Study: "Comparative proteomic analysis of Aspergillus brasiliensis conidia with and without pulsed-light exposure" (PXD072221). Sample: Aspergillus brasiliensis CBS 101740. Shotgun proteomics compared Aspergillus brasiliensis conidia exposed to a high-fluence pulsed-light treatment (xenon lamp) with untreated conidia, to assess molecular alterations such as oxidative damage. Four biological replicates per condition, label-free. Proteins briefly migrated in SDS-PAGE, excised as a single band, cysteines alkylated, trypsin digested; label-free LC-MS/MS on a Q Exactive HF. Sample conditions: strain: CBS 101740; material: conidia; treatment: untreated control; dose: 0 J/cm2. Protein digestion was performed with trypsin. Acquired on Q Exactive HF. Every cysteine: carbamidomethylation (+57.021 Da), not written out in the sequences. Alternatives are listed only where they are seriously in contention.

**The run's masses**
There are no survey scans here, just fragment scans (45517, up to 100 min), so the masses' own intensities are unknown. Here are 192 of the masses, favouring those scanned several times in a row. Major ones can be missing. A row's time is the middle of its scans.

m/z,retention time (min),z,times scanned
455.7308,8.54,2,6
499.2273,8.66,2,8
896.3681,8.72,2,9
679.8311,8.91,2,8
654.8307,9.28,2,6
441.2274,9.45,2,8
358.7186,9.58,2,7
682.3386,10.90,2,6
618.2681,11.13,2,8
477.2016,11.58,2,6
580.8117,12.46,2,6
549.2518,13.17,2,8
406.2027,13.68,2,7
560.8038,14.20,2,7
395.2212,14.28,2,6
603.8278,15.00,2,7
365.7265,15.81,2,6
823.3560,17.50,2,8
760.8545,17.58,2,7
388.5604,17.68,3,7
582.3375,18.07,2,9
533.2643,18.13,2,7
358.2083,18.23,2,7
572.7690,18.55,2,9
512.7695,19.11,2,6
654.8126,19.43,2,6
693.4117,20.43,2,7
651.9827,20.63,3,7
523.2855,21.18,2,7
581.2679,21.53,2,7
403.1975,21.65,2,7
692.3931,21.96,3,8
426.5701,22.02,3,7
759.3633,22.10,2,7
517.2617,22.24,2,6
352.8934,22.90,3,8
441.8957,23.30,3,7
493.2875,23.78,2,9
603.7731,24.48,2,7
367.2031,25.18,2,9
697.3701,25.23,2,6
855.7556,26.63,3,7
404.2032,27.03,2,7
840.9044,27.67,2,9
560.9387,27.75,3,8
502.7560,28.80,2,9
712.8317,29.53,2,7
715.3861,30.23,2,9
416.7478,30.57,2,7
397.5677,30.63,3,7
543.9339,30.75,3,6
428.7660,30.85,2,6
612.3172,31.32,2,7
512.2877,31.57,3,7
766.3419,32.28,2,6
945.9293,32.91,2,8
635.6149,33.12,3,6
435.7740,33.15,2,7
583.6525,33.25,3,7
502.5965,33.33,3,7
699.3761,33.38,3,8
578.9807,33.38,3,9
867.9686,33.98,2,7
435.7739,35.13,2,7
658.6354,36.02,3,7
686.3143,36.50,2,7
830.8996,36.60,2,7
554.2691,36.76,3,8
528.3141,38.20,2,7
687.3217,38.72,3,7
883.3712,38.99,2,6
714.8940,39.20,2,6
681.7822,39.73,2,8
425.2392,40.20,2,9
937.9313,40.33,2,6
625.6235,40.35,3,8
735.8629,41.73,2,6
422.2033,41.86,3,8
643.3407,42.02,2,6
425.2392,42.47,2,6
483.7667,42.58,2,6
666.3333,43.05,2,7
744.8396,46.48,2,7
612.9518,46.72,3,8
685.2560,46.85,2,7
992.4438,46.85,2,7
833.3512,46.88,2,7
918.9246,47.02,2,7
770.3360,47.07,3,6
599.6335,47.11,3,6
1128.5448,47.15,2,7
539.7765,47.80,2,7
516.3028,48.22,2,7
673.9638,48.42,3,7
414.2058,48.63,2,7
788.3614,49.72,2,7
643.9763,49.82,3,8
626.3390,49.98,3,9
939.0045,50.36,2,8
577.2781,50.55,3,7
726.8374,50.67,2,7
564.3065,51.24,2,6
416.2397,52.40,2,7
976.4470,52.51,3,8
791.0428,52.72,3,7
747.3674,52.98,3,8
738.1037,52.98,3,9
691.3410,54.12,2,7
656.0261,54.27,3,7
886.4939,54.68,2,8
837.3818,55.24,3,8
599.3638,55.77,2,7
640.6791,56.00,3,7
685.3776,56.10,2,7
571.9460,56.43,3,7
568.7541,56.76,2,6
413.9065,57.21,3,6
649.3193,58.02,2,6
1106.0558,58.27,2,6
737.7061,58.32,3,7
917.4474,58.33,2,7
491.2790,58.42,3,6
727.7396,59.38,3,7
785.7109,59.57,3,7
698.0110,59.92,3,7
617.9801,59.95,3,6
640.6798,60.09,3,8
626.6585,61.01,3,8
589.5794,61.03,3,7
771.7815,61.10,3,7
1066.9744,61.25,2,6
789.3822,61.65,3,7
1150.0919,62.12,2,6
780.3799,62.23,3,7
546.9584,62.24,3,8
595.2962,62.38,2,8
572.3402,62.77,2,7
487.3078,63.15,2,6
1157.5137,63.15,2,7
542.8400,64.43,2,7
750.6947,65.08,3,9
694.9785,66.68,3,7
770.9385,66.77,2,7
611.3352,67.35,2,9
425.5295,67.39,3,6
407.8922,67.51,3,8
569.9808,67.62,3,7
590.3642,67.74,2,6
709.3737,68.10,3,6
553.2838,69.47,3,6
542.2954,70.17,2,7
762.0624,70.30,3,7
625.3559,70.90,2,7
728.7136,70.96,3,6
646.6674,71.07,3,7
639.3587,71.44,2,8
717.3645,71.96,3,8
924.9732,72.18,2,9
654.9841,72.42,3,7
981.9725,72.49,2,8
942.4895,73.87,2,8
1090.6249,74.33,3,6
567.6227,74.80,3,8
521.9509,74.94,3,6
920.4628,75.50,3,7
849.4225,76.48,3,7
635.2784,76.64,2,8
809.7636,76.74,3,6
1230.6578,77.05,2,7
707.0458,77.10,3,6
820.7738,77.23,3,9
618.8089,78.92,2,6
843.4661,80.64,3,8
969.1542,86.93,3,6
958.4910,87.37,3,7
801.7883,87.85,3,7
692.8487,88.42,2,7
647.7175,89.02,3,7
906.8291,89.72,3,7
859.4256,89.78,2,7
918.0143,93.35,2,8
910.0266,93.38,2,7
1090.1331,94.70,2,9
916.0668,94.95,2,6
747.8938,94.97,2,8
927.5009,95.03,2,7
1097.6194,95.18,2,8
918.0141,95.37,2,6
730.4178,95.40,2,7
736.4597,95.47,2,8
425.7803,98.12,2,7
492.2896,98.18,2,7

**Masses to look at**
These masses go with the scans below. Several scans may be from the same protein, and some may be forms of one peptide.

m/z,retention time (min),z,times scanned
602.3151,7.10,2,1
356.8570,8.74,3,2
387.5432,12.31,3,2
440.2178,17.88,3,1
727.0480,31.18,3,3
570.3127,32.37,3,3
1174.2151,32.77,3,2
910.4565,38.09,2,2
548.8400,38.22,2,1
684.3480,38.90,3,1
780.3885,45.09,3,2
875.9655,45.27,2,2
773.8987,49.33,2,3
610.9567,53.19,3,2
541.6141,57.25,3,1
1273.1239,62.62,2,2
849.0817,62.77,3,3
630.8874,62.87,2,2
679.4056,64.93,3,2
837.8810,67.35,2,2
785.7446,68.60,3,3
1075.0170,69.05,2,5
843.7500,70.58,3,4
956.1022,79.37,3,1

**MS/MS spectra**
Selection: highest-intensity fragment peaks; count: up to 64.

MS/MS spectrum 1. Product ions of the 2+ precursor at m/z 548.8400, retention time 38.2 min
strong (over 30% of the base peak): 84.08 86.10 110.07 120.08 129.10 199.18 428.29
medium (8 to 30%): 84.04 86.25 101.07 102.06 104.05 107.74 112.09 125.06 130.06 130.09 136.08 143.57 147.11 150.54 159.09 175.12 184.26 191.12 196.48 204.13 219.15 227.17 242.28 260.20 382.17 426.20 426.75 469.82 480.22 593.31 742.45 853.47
Peptide call: IIQTNVPALK
Probability: 0.90
Other candidates: n/a
Protein: Bromo domain-containing protein (ASPBRDRAFT_196481, A0A1L9UGY7)
Peak annotations:
- 147.11: y1
- 260.20: y2
- 428.29: y4
- 742.45: y7
- 227.17: b2
- 129.10: y1-H2O
- 130.09: y1-NH3
- 853.47: y8-NH3
- 426.75: y8-H2O++
- 199.18: a2
- 84.04: imm Q-NH3
- 84.08: imm K-NH3
- 86.10: imm L/I
- 101.07: imm Q

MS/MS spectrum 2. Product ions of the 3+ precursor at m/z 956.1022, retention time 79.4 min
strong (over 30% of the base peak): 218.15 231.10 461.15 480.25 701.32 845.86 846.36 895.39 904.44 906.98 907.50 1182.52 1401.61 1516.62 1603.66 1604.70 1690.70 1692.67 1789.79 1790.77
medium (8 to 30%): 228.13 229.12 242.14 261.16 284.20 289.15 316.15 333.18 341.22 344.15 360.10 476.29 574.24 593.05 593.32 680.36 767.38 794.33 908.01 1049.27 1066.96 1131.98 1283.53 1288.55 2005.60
Peptide call: GILGYTEDDIVSSDLN(-nh3)GDDHSSIFDAK
Probability: 0.70
Other candidates: n/a
Protein: Glyceraldehyde-3-phosphate dehydrogenase (ASPBRDRAFT_196232, A0A1L9UKG1), if the peptide is right
Peak annotations:
- 218.15: y2
- 333.18: y3
- 480.25: y4
- 593.32: y5
- 680.36: y6
- 767.38: y7
- 904.44: y8
- 1288.55: y12
- 1401.61: y13
- 701.32: y13++
- 1516.62: y14
- 1603.66: y15
- 1690.70: y16
- 845.86: y16++
- 1789.79: y17
- 895.39: y17++
- 1066.96: y20++
- 284.20: b3
- 341.22: b4
- 316.15: y3-NH3
- 1283.53: y24-NH3++
- 231.10: TE internal
- 261.16: IF internal
- 360.10: EDD internal
- 461.15: TEDD internal
- 846.36: y16++ isotope

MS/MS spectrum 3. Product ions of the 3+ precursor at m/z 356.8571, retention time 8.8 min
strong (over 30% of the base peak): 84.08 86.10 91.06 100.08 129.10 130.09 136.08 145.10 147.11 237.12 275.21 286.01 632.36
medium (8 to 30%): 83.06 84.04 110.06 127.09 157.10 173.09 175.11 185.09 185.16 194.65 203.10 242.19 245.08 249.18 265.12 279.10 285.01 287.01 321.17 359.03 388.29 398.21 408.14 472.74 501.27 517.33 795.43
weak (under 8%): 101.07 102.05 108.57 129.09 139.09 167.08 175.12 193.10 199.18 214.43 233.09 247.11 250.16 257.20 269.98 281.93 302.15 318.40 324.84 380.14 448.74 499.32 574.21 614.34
Peptide call: ATTYDEIKK
Probability: 0.99
Other candidates: n/a
Protein: Glyceraldehyde-3-phosphate dehydrogenase (ASPBRDRAFT_196232, A0A1L9UKG1)
Peak annotations:
- 147.11: y1
- 275.21: y2
- 388.29: y3
- 194.65: y3++
- 517.33: y4
- 632.36: y5
- 795.43: y6
- 398.21: y6++
- 448.74: y7++
- 173.09: b2
- 129.10: y1-H2O
- 130.09: y1-NH3
- 257.20: y2-H2O
- 499.32: y4-H2O
- 250.16: y4-H2O++
- 614.34: y5-H2O
- 145.10: a2
- 380.14: TYD internal
- 408.14: YDE internal
- 84.04: imm E-H2O
- 84.08: imm K-NH3
- 86.10: imm L/I
- 102.05: imm E
- 136.08: imm Y

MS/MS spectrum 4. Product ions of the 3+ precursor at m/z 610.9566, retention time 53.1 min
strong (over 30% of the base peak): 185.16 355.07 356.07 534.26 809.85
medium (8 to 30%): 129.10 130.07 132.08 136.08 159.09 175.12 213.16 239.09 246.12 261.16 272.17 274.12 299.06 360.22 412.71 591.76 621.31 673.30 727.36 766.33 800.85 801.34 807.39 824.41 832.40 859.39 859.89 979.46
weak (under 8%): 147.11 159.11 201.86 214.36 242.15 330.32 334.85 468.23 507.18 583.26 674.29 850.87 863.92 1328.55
Peptide call: LVSWYDNEWGYSRR
Probability: 0.99
Other candidates: n/a
Protein: Glyceraldehyde-3-phosphate dehydrogenase (ASPBRDRAFT_196232, A0A1L9UKG1)
Peak annotations:
- 175.12: y1
- 824.41: y6
- 412.71: y6++
- 534.26: y8++
- 591.76: y9++
- 673.30: y10++
- 766.33: y11++
- 809.85: y12++
- 859.39: y13++
- 213.16: b2
- 621.31: y5-NH3
- 807.39: y6-NH3
- 468.23: y7-H2O++
- 583.26: y9-NH3++
- 1328.55: y10-NH3
- 800.85: y12-H2O++
- 801.34: y12-NH3++
- 850.87: y13-NH3++
- 185.16: a2
- 246.12: SW-CO internal
- 274.12: SW internal
- 136.08: imm Y
- 159.09: imm W
- 859.89: y13++ isotope

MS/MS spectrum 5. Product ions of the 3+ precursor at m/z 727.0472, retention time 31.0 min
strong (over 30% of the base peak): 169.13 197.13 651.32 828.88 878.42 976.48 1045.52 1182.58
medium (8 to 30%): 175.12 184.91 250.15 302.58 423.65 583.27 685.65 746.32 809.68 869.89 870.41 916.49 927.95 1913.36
Peptide call: KVPVVNSSWHEENGQTVIR
Probability: 0.90
Other candidates: n/a
Protein: Acetyltransferase component of pyruvate dehydrogenase complex (ASPBRDRAFT_42030, A0A1L9UKU3)
Peak annotations:
- 175.12: y1
- 916.49: y8
- 1045.52: y9
- 1182.58: y10
- 828.88: y14++
- 878.42: y15++
- 927.95: y16++
- 976.48: y17++
- 651.32: y17+++
- 583.27: y10-NH3++
- 169.13: VP-CO internal
- 197.13: VP internal

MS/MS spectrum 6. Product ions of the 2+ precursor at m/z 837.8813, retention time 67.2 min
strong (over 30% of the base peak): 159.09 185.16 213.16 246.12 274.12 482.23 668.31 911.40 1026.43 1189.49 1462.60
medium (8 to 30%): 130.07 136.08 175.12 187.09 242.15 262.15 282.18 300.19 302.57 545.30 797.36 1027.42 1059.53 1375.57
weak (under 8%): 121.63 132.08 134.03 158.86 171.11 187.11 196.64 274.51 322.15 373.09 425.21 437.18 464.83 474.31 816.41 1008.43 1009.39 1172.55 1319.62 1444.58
Relative to scan 4, the neutral mass is about 156.10 Da lighter. Recurring here: scan 4's b2 and y1. Moved by the same mass: that scan's y6 to 668.31 (y5 here).
Peptide call: LVSWYDNEWGYSR
Probability: 0.99
Other candidates: n/a
Protein: Glyceraldehyde-3-phosphate dehydrogenase (ASPBRDRAFT_196232, A0A1L9UKG1)
Peak annotations:
- 175.12: y1
- 262.15: y2
- 425.21: y3
- 482.23: y4
- 668.31: y5
- 797.36: y6
- 911.40: y7
- 1026.43: y8
- 1189.49: y9
- 1375.57: y10
- 1462.60: y11
- 213.16: b2
- 300.19: b3
- 1009.39: y8-NH3
- 1444.58: y11-H2O
- 282.18: b3-H2O
- 185.16: a2
- 187.11: VS internal
- 246.12: SW-CO internal
- 274.12: SW internal
- 437.18: SWY internal
- 136.08: imm Y
- 159.09: imm W

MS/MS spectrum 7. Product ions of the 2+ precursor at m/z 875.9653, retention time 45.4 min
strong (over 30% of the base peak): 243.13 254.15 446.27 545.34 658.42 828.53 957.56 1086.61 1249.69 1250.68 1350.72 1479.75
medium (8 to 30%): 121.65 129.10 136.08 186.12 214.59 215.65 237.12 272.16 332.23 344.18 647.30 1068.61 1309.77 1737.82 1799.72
Peptide call: GTIETYEEGLIVNGKK
Probability: 0.99
Other candidates: n/a
Protein: Glyceraldehyde-3-phosphate dehydrogenase (ASPBRDRAFT_196232, A0A1L9UKG1)
Peak annotations:
- 332.23: y3
- 446.27: y4
- 545.34: y5
- 658.42: y6
- 828.53: y8
- 957.56: y9
- 1086.61: y10
- 1249.69: y11
- 1350.72: y12
- 1479.75: y13
- 272.16: b3
- 129.10: y1-H2O
- 1068.61: y10-H2O
- 254.15: b3-H2O
- 647.30: b6-H2O
- 186.12: GK internal
- 243.13: IE internal
- 344.18: TIE internal
- 136.08: imm Y

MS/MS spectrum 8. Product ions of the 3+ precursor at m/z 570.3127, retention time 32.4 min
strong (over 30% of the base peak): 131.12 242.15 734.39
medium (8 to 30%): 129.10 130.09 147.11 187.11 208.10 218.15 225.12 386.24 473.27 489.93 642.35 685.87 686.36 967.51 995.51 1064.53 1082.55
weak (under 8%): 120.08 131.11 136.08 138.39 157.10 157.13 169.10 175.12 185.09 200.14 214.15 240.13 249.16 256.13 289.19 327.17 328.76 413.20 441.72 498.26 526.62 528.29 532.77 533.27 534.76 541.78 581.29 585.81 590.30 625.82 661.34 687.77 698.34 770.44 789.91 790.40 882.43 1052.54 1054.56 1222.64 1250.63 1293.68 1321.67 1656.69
Peptide call: LQPSLDREPSISPAAK
Probability: 0.99
Other candidates: n/a
Protein: Acetyltransferase component of pyruvate dehydrogenase complex (ASPBRDRAFT_42030, A0A1L9UKU3)
Peak annotations:
- 147.11: y1
- 218.15: y2
- 289.19: y3
- 386.24: y4
- 473.27: y5
- 770.44: y8
- 528.29: y10++
- 585.81: y11++
- 642.35: y12++
- 685.87: y13++
- 734.39: y14++
- 489.93: y14+++
- 242.15: b2
- 129.10: y1-H2O
- 130.09: y1-NH3
- 200.14: y2-H2O
- 789.91: y15-NH3++
- 225.12: b2-NH3
- 214.15: a2
- 157.10: PS-CO internal
- 169.10: PA internal
- 185.09: PS internal
- 240.13: PAA internal
- 256.13: SPA internal
- 327.17: SPAA internal
- 413.20: PSLD internal
- 698.34: PSLDRE internal

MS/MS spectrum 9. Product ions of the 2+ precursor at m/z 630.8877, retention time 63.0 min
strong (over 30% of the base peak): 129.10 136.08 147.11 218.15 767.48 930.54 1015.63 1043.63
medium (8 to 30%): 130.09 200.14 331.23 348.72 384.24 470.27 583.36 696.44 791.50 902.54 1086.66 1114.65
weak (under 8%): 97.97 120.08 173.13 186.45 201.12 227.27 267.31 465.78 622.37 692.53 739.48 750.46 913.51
Peptide call: RVVDLIAYIAK
Probability: 0.99
Other candidates: n/a
Protein: Glyceraldehyde-3-phosphate dehydrogenase (ASPBRDRAFT_196232, A0A1L9UKG1)
Peak annotations:
- 147.11: y1
- 218.15: y2
- 331.23: y3
- 791.50: y7
- 470.27: b4
- 583.36: b5
- 696.44: b6
- 348.72: b6++
- 767.48: b7
- 384.24: b7++
- 930.54: b8
- 465.78: b8++
- 1043.63: b9
- 1114.65: b10
- 129.10: y1-H2O
- 130.09: y1-NH3
- 200.14: y2-H2O
- 201.12: y2-NH3
- 1086.66: y10-H2O
- 913.51: b8-NH3
- 739.48: a7
- 902.54: a8
- 1015.63: a9
- 622.37: precursor-NH3++
- 136.08: imm Y

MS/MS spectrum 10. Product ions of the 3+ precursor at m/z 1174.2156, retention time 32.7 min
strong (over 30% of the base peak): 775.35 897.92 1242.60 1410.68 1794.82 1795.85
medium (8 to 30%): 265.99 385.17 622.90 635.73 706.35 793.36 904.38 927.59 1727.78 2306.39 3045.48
Peptide call: AAPAAEESKQESQAADAAPASEPAPAAVEPETSGER
Probability: 0.60
Other candidates: n/a
Protein: Acetyltransferase component of pyruvate dehydrogenase complex (ASPBRDRAFT_42030, A0A1L9UKU3), if the peptide is right
Peak annotations:
- 775.35: y7
- 904.38: y8
- 1242.60: y12
- 1410.68: y14
- 1794.82: y18
- 897.92: y18++
- 385.17: PASE internal

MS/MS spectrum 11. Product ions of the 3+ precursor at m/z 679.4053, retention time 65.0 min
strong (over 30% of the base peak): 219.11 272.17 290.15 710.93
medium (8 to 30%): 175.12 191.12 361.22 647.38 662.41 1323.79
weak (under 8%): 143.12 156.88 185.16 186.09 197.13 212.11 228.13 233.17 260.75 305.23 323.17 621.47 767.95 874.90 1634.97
Peptide call: FAAVINPPQAGILAVGTIRK
Probability: 0.90
Other candidates: n/a
Protein: Acetyltransferase component of pyruvate dehydrogenase complex (ASPBRDRAFT_42030, A0A1L9UKU3)
Peak annotations:
- 1323.79: y13
- 662.41: y13++
- 710.93: y14++
- 767.95: y15++
- 219.11: b2
- 290.15: b3
- 191.12: a2
- 228.13: IN internal
- 323.17: PPQ internal

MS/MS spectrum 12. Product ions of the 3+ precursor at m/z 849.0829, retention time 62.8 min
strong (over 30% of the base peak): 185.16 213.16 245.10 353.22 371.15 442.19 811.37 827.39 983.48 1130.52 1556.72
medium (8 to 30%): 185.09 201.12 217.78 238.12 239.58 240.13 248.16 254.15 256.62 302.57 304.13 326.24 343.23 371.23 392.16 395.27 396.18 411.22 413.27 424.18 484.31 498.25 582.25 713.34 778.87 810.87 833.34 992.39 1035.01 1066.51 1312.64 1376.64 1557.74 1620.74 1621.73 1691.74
Peptide call: VIISAPSADAPM(ox)FVM(ox)GVNNTSYTK
Probability: 0.99
Other candidates: n/a
Protein: Glyceraldehyde-3-phosphate dehydrogenase (ASPBRDRAFT_196232, A0A1L9UKG1)
Peak annotations:
- 248.16: y2
- 411.22: y3
- 498.25: y4
- 713.34: y6
- 827.39: y7
- 983.48: y9
- 1130.52: y10
- 1376.64: y12
- 1620.74: y14
- 810.87: y14++
- 1691.74: y15
- 213.16: b2
- 326.24: b3
- 413.27: b4
- 484.31: b5
- 1066.51: y10-CH4SO
- 778.87: y14-CH4SO++
- 395.27: b4-H2O
- 185.16: a2
- 185.09: PS internal
- 201.12: IS internal
- 245.10: PM(ox) internal
- 371.15: PSAD internal
- 392.16: PM(ox)F internal
- 442.19: PSADA internal
- 811.37: y14++ isotope

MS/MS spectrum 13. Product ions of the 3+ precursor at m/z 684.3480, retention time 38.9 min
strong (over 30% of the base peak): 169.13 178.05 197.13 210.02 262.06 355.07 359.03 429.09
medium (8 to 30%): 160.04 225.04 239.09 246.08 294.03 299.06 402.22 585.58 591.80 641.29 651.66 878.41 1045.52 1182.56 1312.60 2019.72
Against scan 5, the neutral mass is about 128.10 Da lighter. Shared peaks include scan 5's y9, y10 and y15++.
Peptide call: VPVVNSSWHEENGQTVIR
Probability: 0.60
Other candidates: n/a
Protein: Acetyltransferase component of pyruvate dehydrogenase complex (ASPBRDRAFT_42030, A0A1L9UKU3), if the peptide is right
Peak annotations:
- 1045.52: y9
- 1182.56: y10
- 591.80: y10++
- 878.41: y15++
- 197.13: b2
- 169.13: a2

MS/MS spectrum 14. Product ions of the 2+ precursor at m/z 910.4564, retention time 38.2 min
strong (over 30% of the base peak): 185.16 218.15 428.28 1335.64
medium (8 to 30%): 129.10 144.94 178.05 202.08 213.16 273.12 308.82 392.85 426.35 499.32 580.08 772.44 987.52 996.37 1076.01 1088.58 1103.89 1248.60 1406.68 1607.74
Peptide call: VLSNASCTTNCLAPLAK
Probability: 0.99
Other candidates: n/a
Protein: Glyceraldehyde-3-phosphate dehydrogenase (ASPBRDRAFT_196232, A0A1L9UKG1)
Peak annotations:
- 218.15: y2
- 428.28: y4
- 499.32: y5
- 772.44: y7
- 987.52: y9
- 1088.58: y10
- 1248.60: y11
- 1335.64: y12
- 1406.68: y13
- 1607.74: y15
- 213.16: b2
- 129.10: y1-H2O
- 185.16: a2
- 202.08: SN internal
- 273.12: SNA internal

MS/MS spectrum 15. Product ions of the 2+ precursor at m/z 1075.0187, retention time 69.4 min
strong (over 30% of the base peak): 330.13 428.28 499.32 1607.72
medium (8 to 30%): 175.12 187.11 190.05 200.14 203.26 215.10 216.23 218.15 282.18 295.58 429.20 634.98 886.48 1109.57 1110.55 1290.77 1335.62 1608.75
Compared with scan 14, the neutral mass is about 329.12 Da heavier. The peaks in common include scan 14's y2, y4, y5, y12 and y15.
Peptide call: DVDVLSNASCTTNCLAPLAK
Probability: 0.90
Other candidates: n/a
Protein: Glyceraldehyde-3-phosphate dehydrogenase (ASPBRDRAFT_196232, A0A1L9UKG1)
Peak annotations:
- 218.15: y2
- 428.28: y4
- 499.32: y5
- 886.48: y8
- 1335.62: y12
- 1607.72: y15
- 215.10: b2
- 330.13: b3
- 429.20: b4
- 200.14: y2-H2O
- 187.11: a2
- 282.18: LAP internal

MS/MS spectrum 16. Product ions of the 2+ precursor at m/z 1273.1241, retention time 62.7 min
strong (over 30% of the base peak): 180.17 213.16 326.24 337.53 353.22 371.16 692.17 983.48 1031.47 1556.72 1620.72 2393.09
Same neutral mass as scan 12, in a different charge state and at about the same time. Shared peaks include scan 12's b2, b3, y9 and y14.
Peptide call: VIISAPSADAPM(ox)FVM(ox)GVNNTSYTK
Probability: 0.60
Other candidates: n/a
Protein: Glyceraldehyde-3-phosphate dehydrogenase (ASPBRDRAFT_196232, A0A1L9UKG1), if the peptide is right
Peak annotations:
- 983.48: y9
- 1620.72: y14
- 1031.47: y19++
- 213.16: b2
- 326.24: b3
- 371.16: PSAD internal

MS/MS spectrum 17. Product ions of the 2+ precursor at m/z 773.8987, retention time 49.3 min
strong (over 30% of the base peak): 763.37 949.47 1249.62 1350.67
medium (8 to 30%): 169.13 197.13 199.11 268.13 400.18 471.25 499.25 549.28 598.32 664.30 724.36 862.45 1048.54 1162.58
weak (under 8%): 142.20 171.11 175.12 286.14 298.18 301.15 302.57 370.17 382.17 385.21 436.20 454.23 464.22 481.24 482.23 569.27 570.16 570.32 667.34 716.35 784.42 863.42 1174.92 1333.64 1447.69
Peptide call: VPTSNVSVVDLTCR
Probability: 0.99
Other candidates: n/a
Protein: Glyceraldehyde-3-phosphate dehydrogenase (ASPBRDRAFT_196232, A0A1L9UKG1)
Peak annotations:
- 175.12: y1
- 436.20: y3
- 549.28: y4
- 664.30: y5
- 763.37: y6
- 862.45: y7
- 949.47: y8
- 1048.54: y9
- 1162.58: y10
- 1249.62: y11
- 1350.67: y12
- 724.36: y13++
- 197.13: b2
- 298.18: b3
- 385.21: b4
- 499.25: b5
- 598.32: b6
- 784.42: b8
- 1333.64: y12-NH3
- 481.24: b5-H2O
- 482.23: b5-NH3
- 667.34: b7-H2O
- 169.13: a2
- 471.25: a5
- 171.11: PT-CO internal
- 199.11: PT internal
- 268.13: PTS-H2O internal
- 286.14: PTS internal
- 301.15: SNV internal
- 400.18: PTSN internal

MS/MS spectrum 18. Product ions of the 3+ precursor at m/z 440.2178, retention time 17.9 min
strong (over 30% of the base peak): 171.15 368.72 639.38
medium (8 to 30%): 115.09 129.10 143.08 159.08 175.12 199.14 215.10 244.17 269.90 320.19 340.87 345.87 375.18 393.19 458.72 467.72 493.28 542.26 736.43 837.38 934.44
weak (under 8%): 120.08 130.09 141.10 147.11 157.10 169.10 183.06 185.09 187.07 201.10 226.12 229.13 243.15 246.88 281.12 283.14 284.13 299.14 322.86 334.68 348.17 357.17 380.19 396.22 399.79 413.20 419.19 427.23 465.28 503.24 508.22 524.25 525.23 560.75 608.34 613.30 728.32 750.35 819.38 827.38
Peptide call: VVDAPSNKDW(diox)R
Probability: 0.90
Other candidates: n/a
Protein: Glyceraldehyde-3-phosphate dehydrogenase (ASPBRDRAFT_196232, A0A1L9UKG1)
Peak annotations:
- 175.12: y1
- 393.19: y2
- 508.22: y3
- 750.35: y5
- 837.38: y6
- 419.19: y6++
- 934.44: y7
- 467.72: y7++
- 503.24: y8++
- 560.75: y9++
- 199.14: b2
- 375.18: y2-H2O
- 819.38: y6-H2O
- 458.72: y7-H2O++
- 171.15: a2
- 281.12: PSN-H2O internal
- 299.14: PSN internal
- 427.23: PSNK internal
- 542.26: PSNKD internal

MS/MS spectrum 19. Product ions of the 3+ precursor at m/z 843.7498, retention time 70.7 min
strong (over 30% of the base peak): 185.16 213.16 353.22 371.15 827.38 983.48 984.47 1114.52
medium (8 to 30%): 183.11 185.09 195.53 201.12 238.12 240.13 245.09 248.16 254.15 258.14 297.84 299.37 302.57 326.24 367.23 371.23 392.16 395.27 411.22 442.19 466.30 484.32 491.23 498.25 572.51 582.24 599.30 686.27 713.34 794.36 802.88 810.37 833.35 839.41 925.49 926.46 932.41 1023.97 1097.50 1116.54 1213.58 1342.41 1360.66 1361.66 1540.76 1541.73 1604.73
Compared with scan 12, this peptide measures about 16.00 Da lighter. Shared peaks include that scan's b3, b5, y2, y3, y4, y6, y7 and y9. Shifted by that mass, divided by the ion's charge: scan 12's y10 to 1114.52, y12 to 1360.66, y14 to 1604.73, y14++ to 802.88.
Peptide call: VIISAPSADAPM(ox)FVMGVNNTSYTK
Probability: 0.99
Other candidates: n/a
Protein: Glyceraldehyde-3-phosphate dehydrogenase (ASPBRDRAFT_196232, A0A1L9UKG1)
Peak annotations:
- 248.16: y2
- 411.22: y3
- 498.25: y4
- 599.30: y5
- 713.34: y6
- 827.38: y7
- 926.46: y8
- 983.48: y9
- 1114.52: y10
- 1213.58: y11
- 1360.66: y12
- 1604.73: y14
- 802.88: y14++
- 213.16: b2
- 326.24: b3
- 484.32: b5
- 925.49: b10
- 810.37: y7-NH3
- 1097.50: y10-NH3
- 794.36: y14-NH3++
- 395.27: b4-H2O
- 466.30: b5-H2O
- 185.16: a2
- 183.11: IS-H2O internal
- 185.09: PS internal
- 201.12: IS internal
- 245.09: PM(ox) internal
- 371.15: PSAD internal
- 392.16: PM(ox)F internal
- 442.19: PSADA internal
- 491.23: PM(ox)FV internal
- 1361.66: y12 isotope

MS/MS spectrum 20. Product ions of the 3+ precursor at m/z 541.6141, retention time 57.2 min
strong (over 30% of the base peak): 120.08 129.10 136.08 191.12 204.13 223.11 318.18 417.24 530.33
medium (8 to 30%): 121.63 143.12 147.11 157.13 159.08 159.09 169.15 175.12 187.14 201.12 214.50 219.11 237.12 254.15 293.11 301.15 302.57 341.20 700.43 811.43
Relative to scan 7, this peptide measures about 128.10 Da lighter. Shifted by that mass: scan 7's y3 to 204.13 (y2 here), y4 to 318.18 (y3 here), y5 to 417.24 (y4 here), y6 to 530.33 (y5 here), y8 to 700.43 (y7 here).
Peptide call: GTIETYEEGLIVNGK
Probability: 0.99
Other candidates: n/a
Protein: Glyceraldehyde-3-phosphate dehydrogenase (ASPBRDRAFT_196232, A0A1L9UKG1)
Peak annotations:
- 147.11: y1
- 204.13: y2
- 318.18: y3
- 417.24: y4
- 530.33: y5
- 700.43: y7
- 159.08: b2
- 129.10: y1-H2O
- 301.15: y3-NH3
- 254.15: b3-H2O
- 293.11: YE internal
- 136.08: imm Y

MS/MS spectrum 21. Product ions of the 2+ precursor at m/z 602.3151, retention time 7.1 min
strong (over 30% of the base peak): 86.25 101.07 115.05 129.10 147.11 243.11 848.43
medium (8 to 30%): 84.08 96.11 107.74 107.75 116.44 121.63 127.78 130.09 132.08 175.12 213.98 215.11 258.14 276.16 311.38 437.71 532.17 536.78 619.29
Peptide call: GGQITKEDVEK
Probability: 0.99
Other candidates: n/a
Protein: Acetyltransferase component of pyruvate dehydrogenase complex (ASPBRDRAFT_42030, A0A1L9UKU3)
Peak annotations:
- 147.11: y1
- 276.16: y2
- 619.29: y5
- 848.43: y7
- 115.05: b2
- 243.11: b3
- 129.10: y1-H2O
- 130.09: y1-NH3
- 258.14: y2-H2O
- 536.78: y9-NH3++
- 215.11: a3
- 84.08: imm K-NH3
- 101.07: imm Q

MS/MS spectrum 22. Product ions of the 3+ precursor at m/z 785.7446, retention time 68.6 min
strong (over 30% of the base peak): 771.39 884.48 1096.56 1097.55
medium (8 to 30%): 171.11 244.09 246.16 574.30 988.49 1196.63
Peptide call: IGGEGALSAEFKVPDLPTPTEAR
Probability: 0.60
Other candidates: n/a
Protein: Bromo domain-containing protein (ASPBRDRAFT_196481, A0A1L9UGY7), if the peptide is right
Peak annotations:
- 246.16: y2
- 771.39: y7
- 884.48: y8
- 1096.56: y10
- 171.11: b2
- 244.09: GGE internal

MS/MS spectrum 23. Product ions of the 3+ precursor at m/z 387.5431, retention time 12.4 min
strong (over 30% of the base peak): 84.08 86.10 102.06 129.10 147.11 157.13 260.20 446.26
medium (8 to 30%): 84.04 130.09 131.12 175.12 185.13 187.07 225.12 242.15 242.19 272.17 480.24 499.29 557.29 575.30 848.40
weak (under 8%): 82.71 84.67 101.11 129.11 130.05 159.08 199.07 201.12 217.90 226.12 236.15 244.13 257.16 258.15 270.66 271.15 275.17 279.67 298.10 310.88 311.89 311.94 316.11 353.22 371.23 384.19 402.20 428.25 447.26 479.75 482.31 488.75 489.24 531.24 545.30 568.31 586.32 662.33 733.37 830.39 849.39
Peptide call: ALKDASEGELK
Probability: 0.99
Other candidates: n/a
Protein: Glyceraldehyde-3-phosphate dehydrogenase (ASPBRDRAFT_196232, A0A1L9UKG1)
Peak annotations:
- 147.11: y1
- 260.20: y2
- 446.26: y4
- 575.30: y5
- 662.33: y6
- 733.37: y7
- 848.40: y8
- 488.75: y9++
- 185.13: b2
- 428.25: b4
- 499.29: b5
- 586.32: b6
- 129.10: y1-H2O
- 130.09: y1-NH3
- 242.19: y2-H2O
- 371.23: y3-H2O
- 557.29: y5-H2O
- 830.39: y8-H2O
- 479.75: y9-H2O++
- 568.31: b6-H2O
- 157.13: a2
- 159.08: AS internal
- 187.07: DA internal
- 244.13: KD internal
- 298.10: EGE-H2O internal
- 316.11: EGE internal
- 402.20: KDAS internal
- 84.04: imm E-H2O
- 84.08: imm K-NH3
- 86.10: imm L/I
- 101.11: imm K
- 102.06: imm E

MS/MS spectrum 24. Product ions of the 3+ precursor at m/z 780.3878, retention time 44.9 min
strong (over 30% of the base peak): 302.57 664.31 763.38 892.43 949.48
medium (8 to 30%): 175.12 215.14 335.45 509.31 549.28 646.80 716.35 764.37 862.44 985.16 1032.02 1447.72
Relative to scan 17, the neutral mass is about 792.36 Da heavier. Shared peaks include that scan's y1, y4, y5, y6, y7 and y8.
Peptide call: LTGM(ox)AM(ox)RVPTSNVSVVDLTCR
Probability: 0.90
Other candidates: n/a
Protein: Glyceraldehyde-3-phosphate dehydrogenase (ASPBRDRAFT_196232, A0A1L9UKG1)
Peak annotations:
- 175.12: y1
- 549.28: y4
- 664.31: y5
- 763.38: y6
- 862.44: y7
- 949.48: y8
- 1447.72: y13
- 215.14: b2
- 892.43: b8

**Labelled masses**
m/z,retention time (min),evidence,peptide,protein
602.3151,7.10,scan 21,GGQITKEDVEK,Acetyltransferase component of pyruvate dehydrogenase complex (A0A1L9UKU3)
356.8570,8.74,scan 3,ATTYDEIKK,Glyceraldehyde-3-phosphate dehydrogenase (A0A1L9UKG1)
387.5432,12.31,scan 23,ALKDASEGELK,Glyceraldehyde-3-phosphate dehydrogenase (A0A1L9UKG1)
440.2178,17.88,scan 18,VVDAPSNKDW(diox)R,Glyceraldehyde-3-phosphate dehydrogenase (A0A1L9UKG1)
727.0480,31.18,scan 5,KVPVVNSSWHEENGQTVIR,Acetyltransferase component of pyruvate dehydrogenase complex (A0A1L9UKU3)
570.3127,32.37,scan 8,LQPSLDREPSISPAAK,Acetyltransferase component of pyruvate dehydrogenase complex (A0A1L9UKU3)
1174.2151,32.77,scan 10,AAPAAEESKQESQAADAAPASEPAPAAVEPETSGER (uncertain),"Acetyltransferase component of pyruvate dehydrogenase complex (A0A1L9UKU3), if the peptide is right"
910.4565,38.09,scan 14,VLSNASCTTNCLAPLAK,Glyceraldehyde-3-phosphate dehydrogenase (A0A1L9UKG1)
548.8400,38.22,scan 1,IIQTNVPALK,Bromo domain-containing protein (A0A1L9UGY7)
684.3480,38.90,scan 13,VPVVNSSWHEENGQTVIR (uncertain),"Acetyltransferase component of pyruvate dehydrogenase complex (A0A1L9UKU3), if the peptide is right"
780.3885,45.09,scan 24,LTGM(ox)AM(ox)RVPTSNVSVVDLTCR,Glyceraldehyde-3-phosphate dehydrogenase (A0A1L9UKG1)
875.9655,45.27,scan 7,GTIETYEEGLIVNGKK,Glyceraldehyde-3-phosphate dehydrogenase (A0A1L9UKG1)
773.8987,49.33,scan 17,VPTSNVSVVDLTCR,Glyceraldehyde-3-phosphate dehydrogenase (A0A1L9UKG1)
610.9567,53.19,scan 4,LVSWYDNEWGYSRR,Glyceraldehyde-3-phosphate dehydrogenase (A0A1L9UKG1)
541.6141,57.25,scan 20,GTIETYEEGLIVNGK,Glyceraldehyde-3-phosphate dehydrogenase (A0A1L9UKG1)
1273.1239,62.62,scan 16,VIISAPSADAPM(ox)FVM(ox)GVNNTSYTK (uncertain),"Glyceraldehyde-3-phosphate dehydrogenase (A0A1L9UKG1), if the peptide is right"
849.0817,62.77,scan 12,VIISAPSADAPM(ox)FVM(ox)GVNNTSYTK,Glyceraldehyde-3-phosphate dehydrogenase (A0A1L9UKG1)
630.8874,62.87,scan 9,RVVDLIAYIAK,Glyceraldehyde-3-phosphate dehydrogenase (A0A1L9UKG1)
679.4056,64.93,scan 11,FAAVINPPQAGILAVGTIRK,Acetyltransferase component of pyruvate dehydrogenase complex (A0A1L9UKU3)
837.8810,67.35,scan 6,LVSWYDNEWGYSR,Glyceraldehyde-3-phosphate dehydrogenase (A0A1L9UKG1)
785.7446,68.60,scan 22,IGGEGALSAEFKVPDLPTPTEAR (uncertain),"Bromo domain-containing protein (A0A1L9UGY7), if the peptide is right"
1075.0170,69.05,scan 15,DVDVLSNASCTTNCLAPLAK,Glyceraldehyde-3-phosphate dehydrogenase (A0A1L9UKG1)
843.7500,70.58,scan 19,VIISAPSADAPM(ox)FVMGVNNTSYTK,Glyceraldehyde-3-phosphate dehydrogenase (A0A1L9UKG1)
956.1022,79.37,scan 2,GILGYTEDDIVSSDLN(-nh3)GDDHSSIFDAK (uncertain),"Glyceraldehyde-3-phosphate dehydrogenase (A0A1L9UKG1), if the peptide is right"

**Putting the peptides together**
- Scans 3, 4, 6, 7, 9, 12, 14, 15, 17, 18, 19, 20, 23 and 24: 13 peptides of Glyceraldehyde-3-phosphate dehydrogenase (ASPBRDRAFT_196232, A0A1L9UKG1). These scans cover residues 57-72, 118-161, 186-196, 227-247, 251-270 and 309-332 of its 336 residues. Scans 2 and 16 may belong here too.
- Scans 5, 8, 11 and 21: 4 peptides of Acetyltransferase component of pyruvate dehydrogenase complex (ASPBRDRAFT_42030, A0A1L9UKU3). These scans cover residues 192-207, 226-236, 319-337 and 410-429 of its 483 residues. Scans 10 and 13 may belong here too.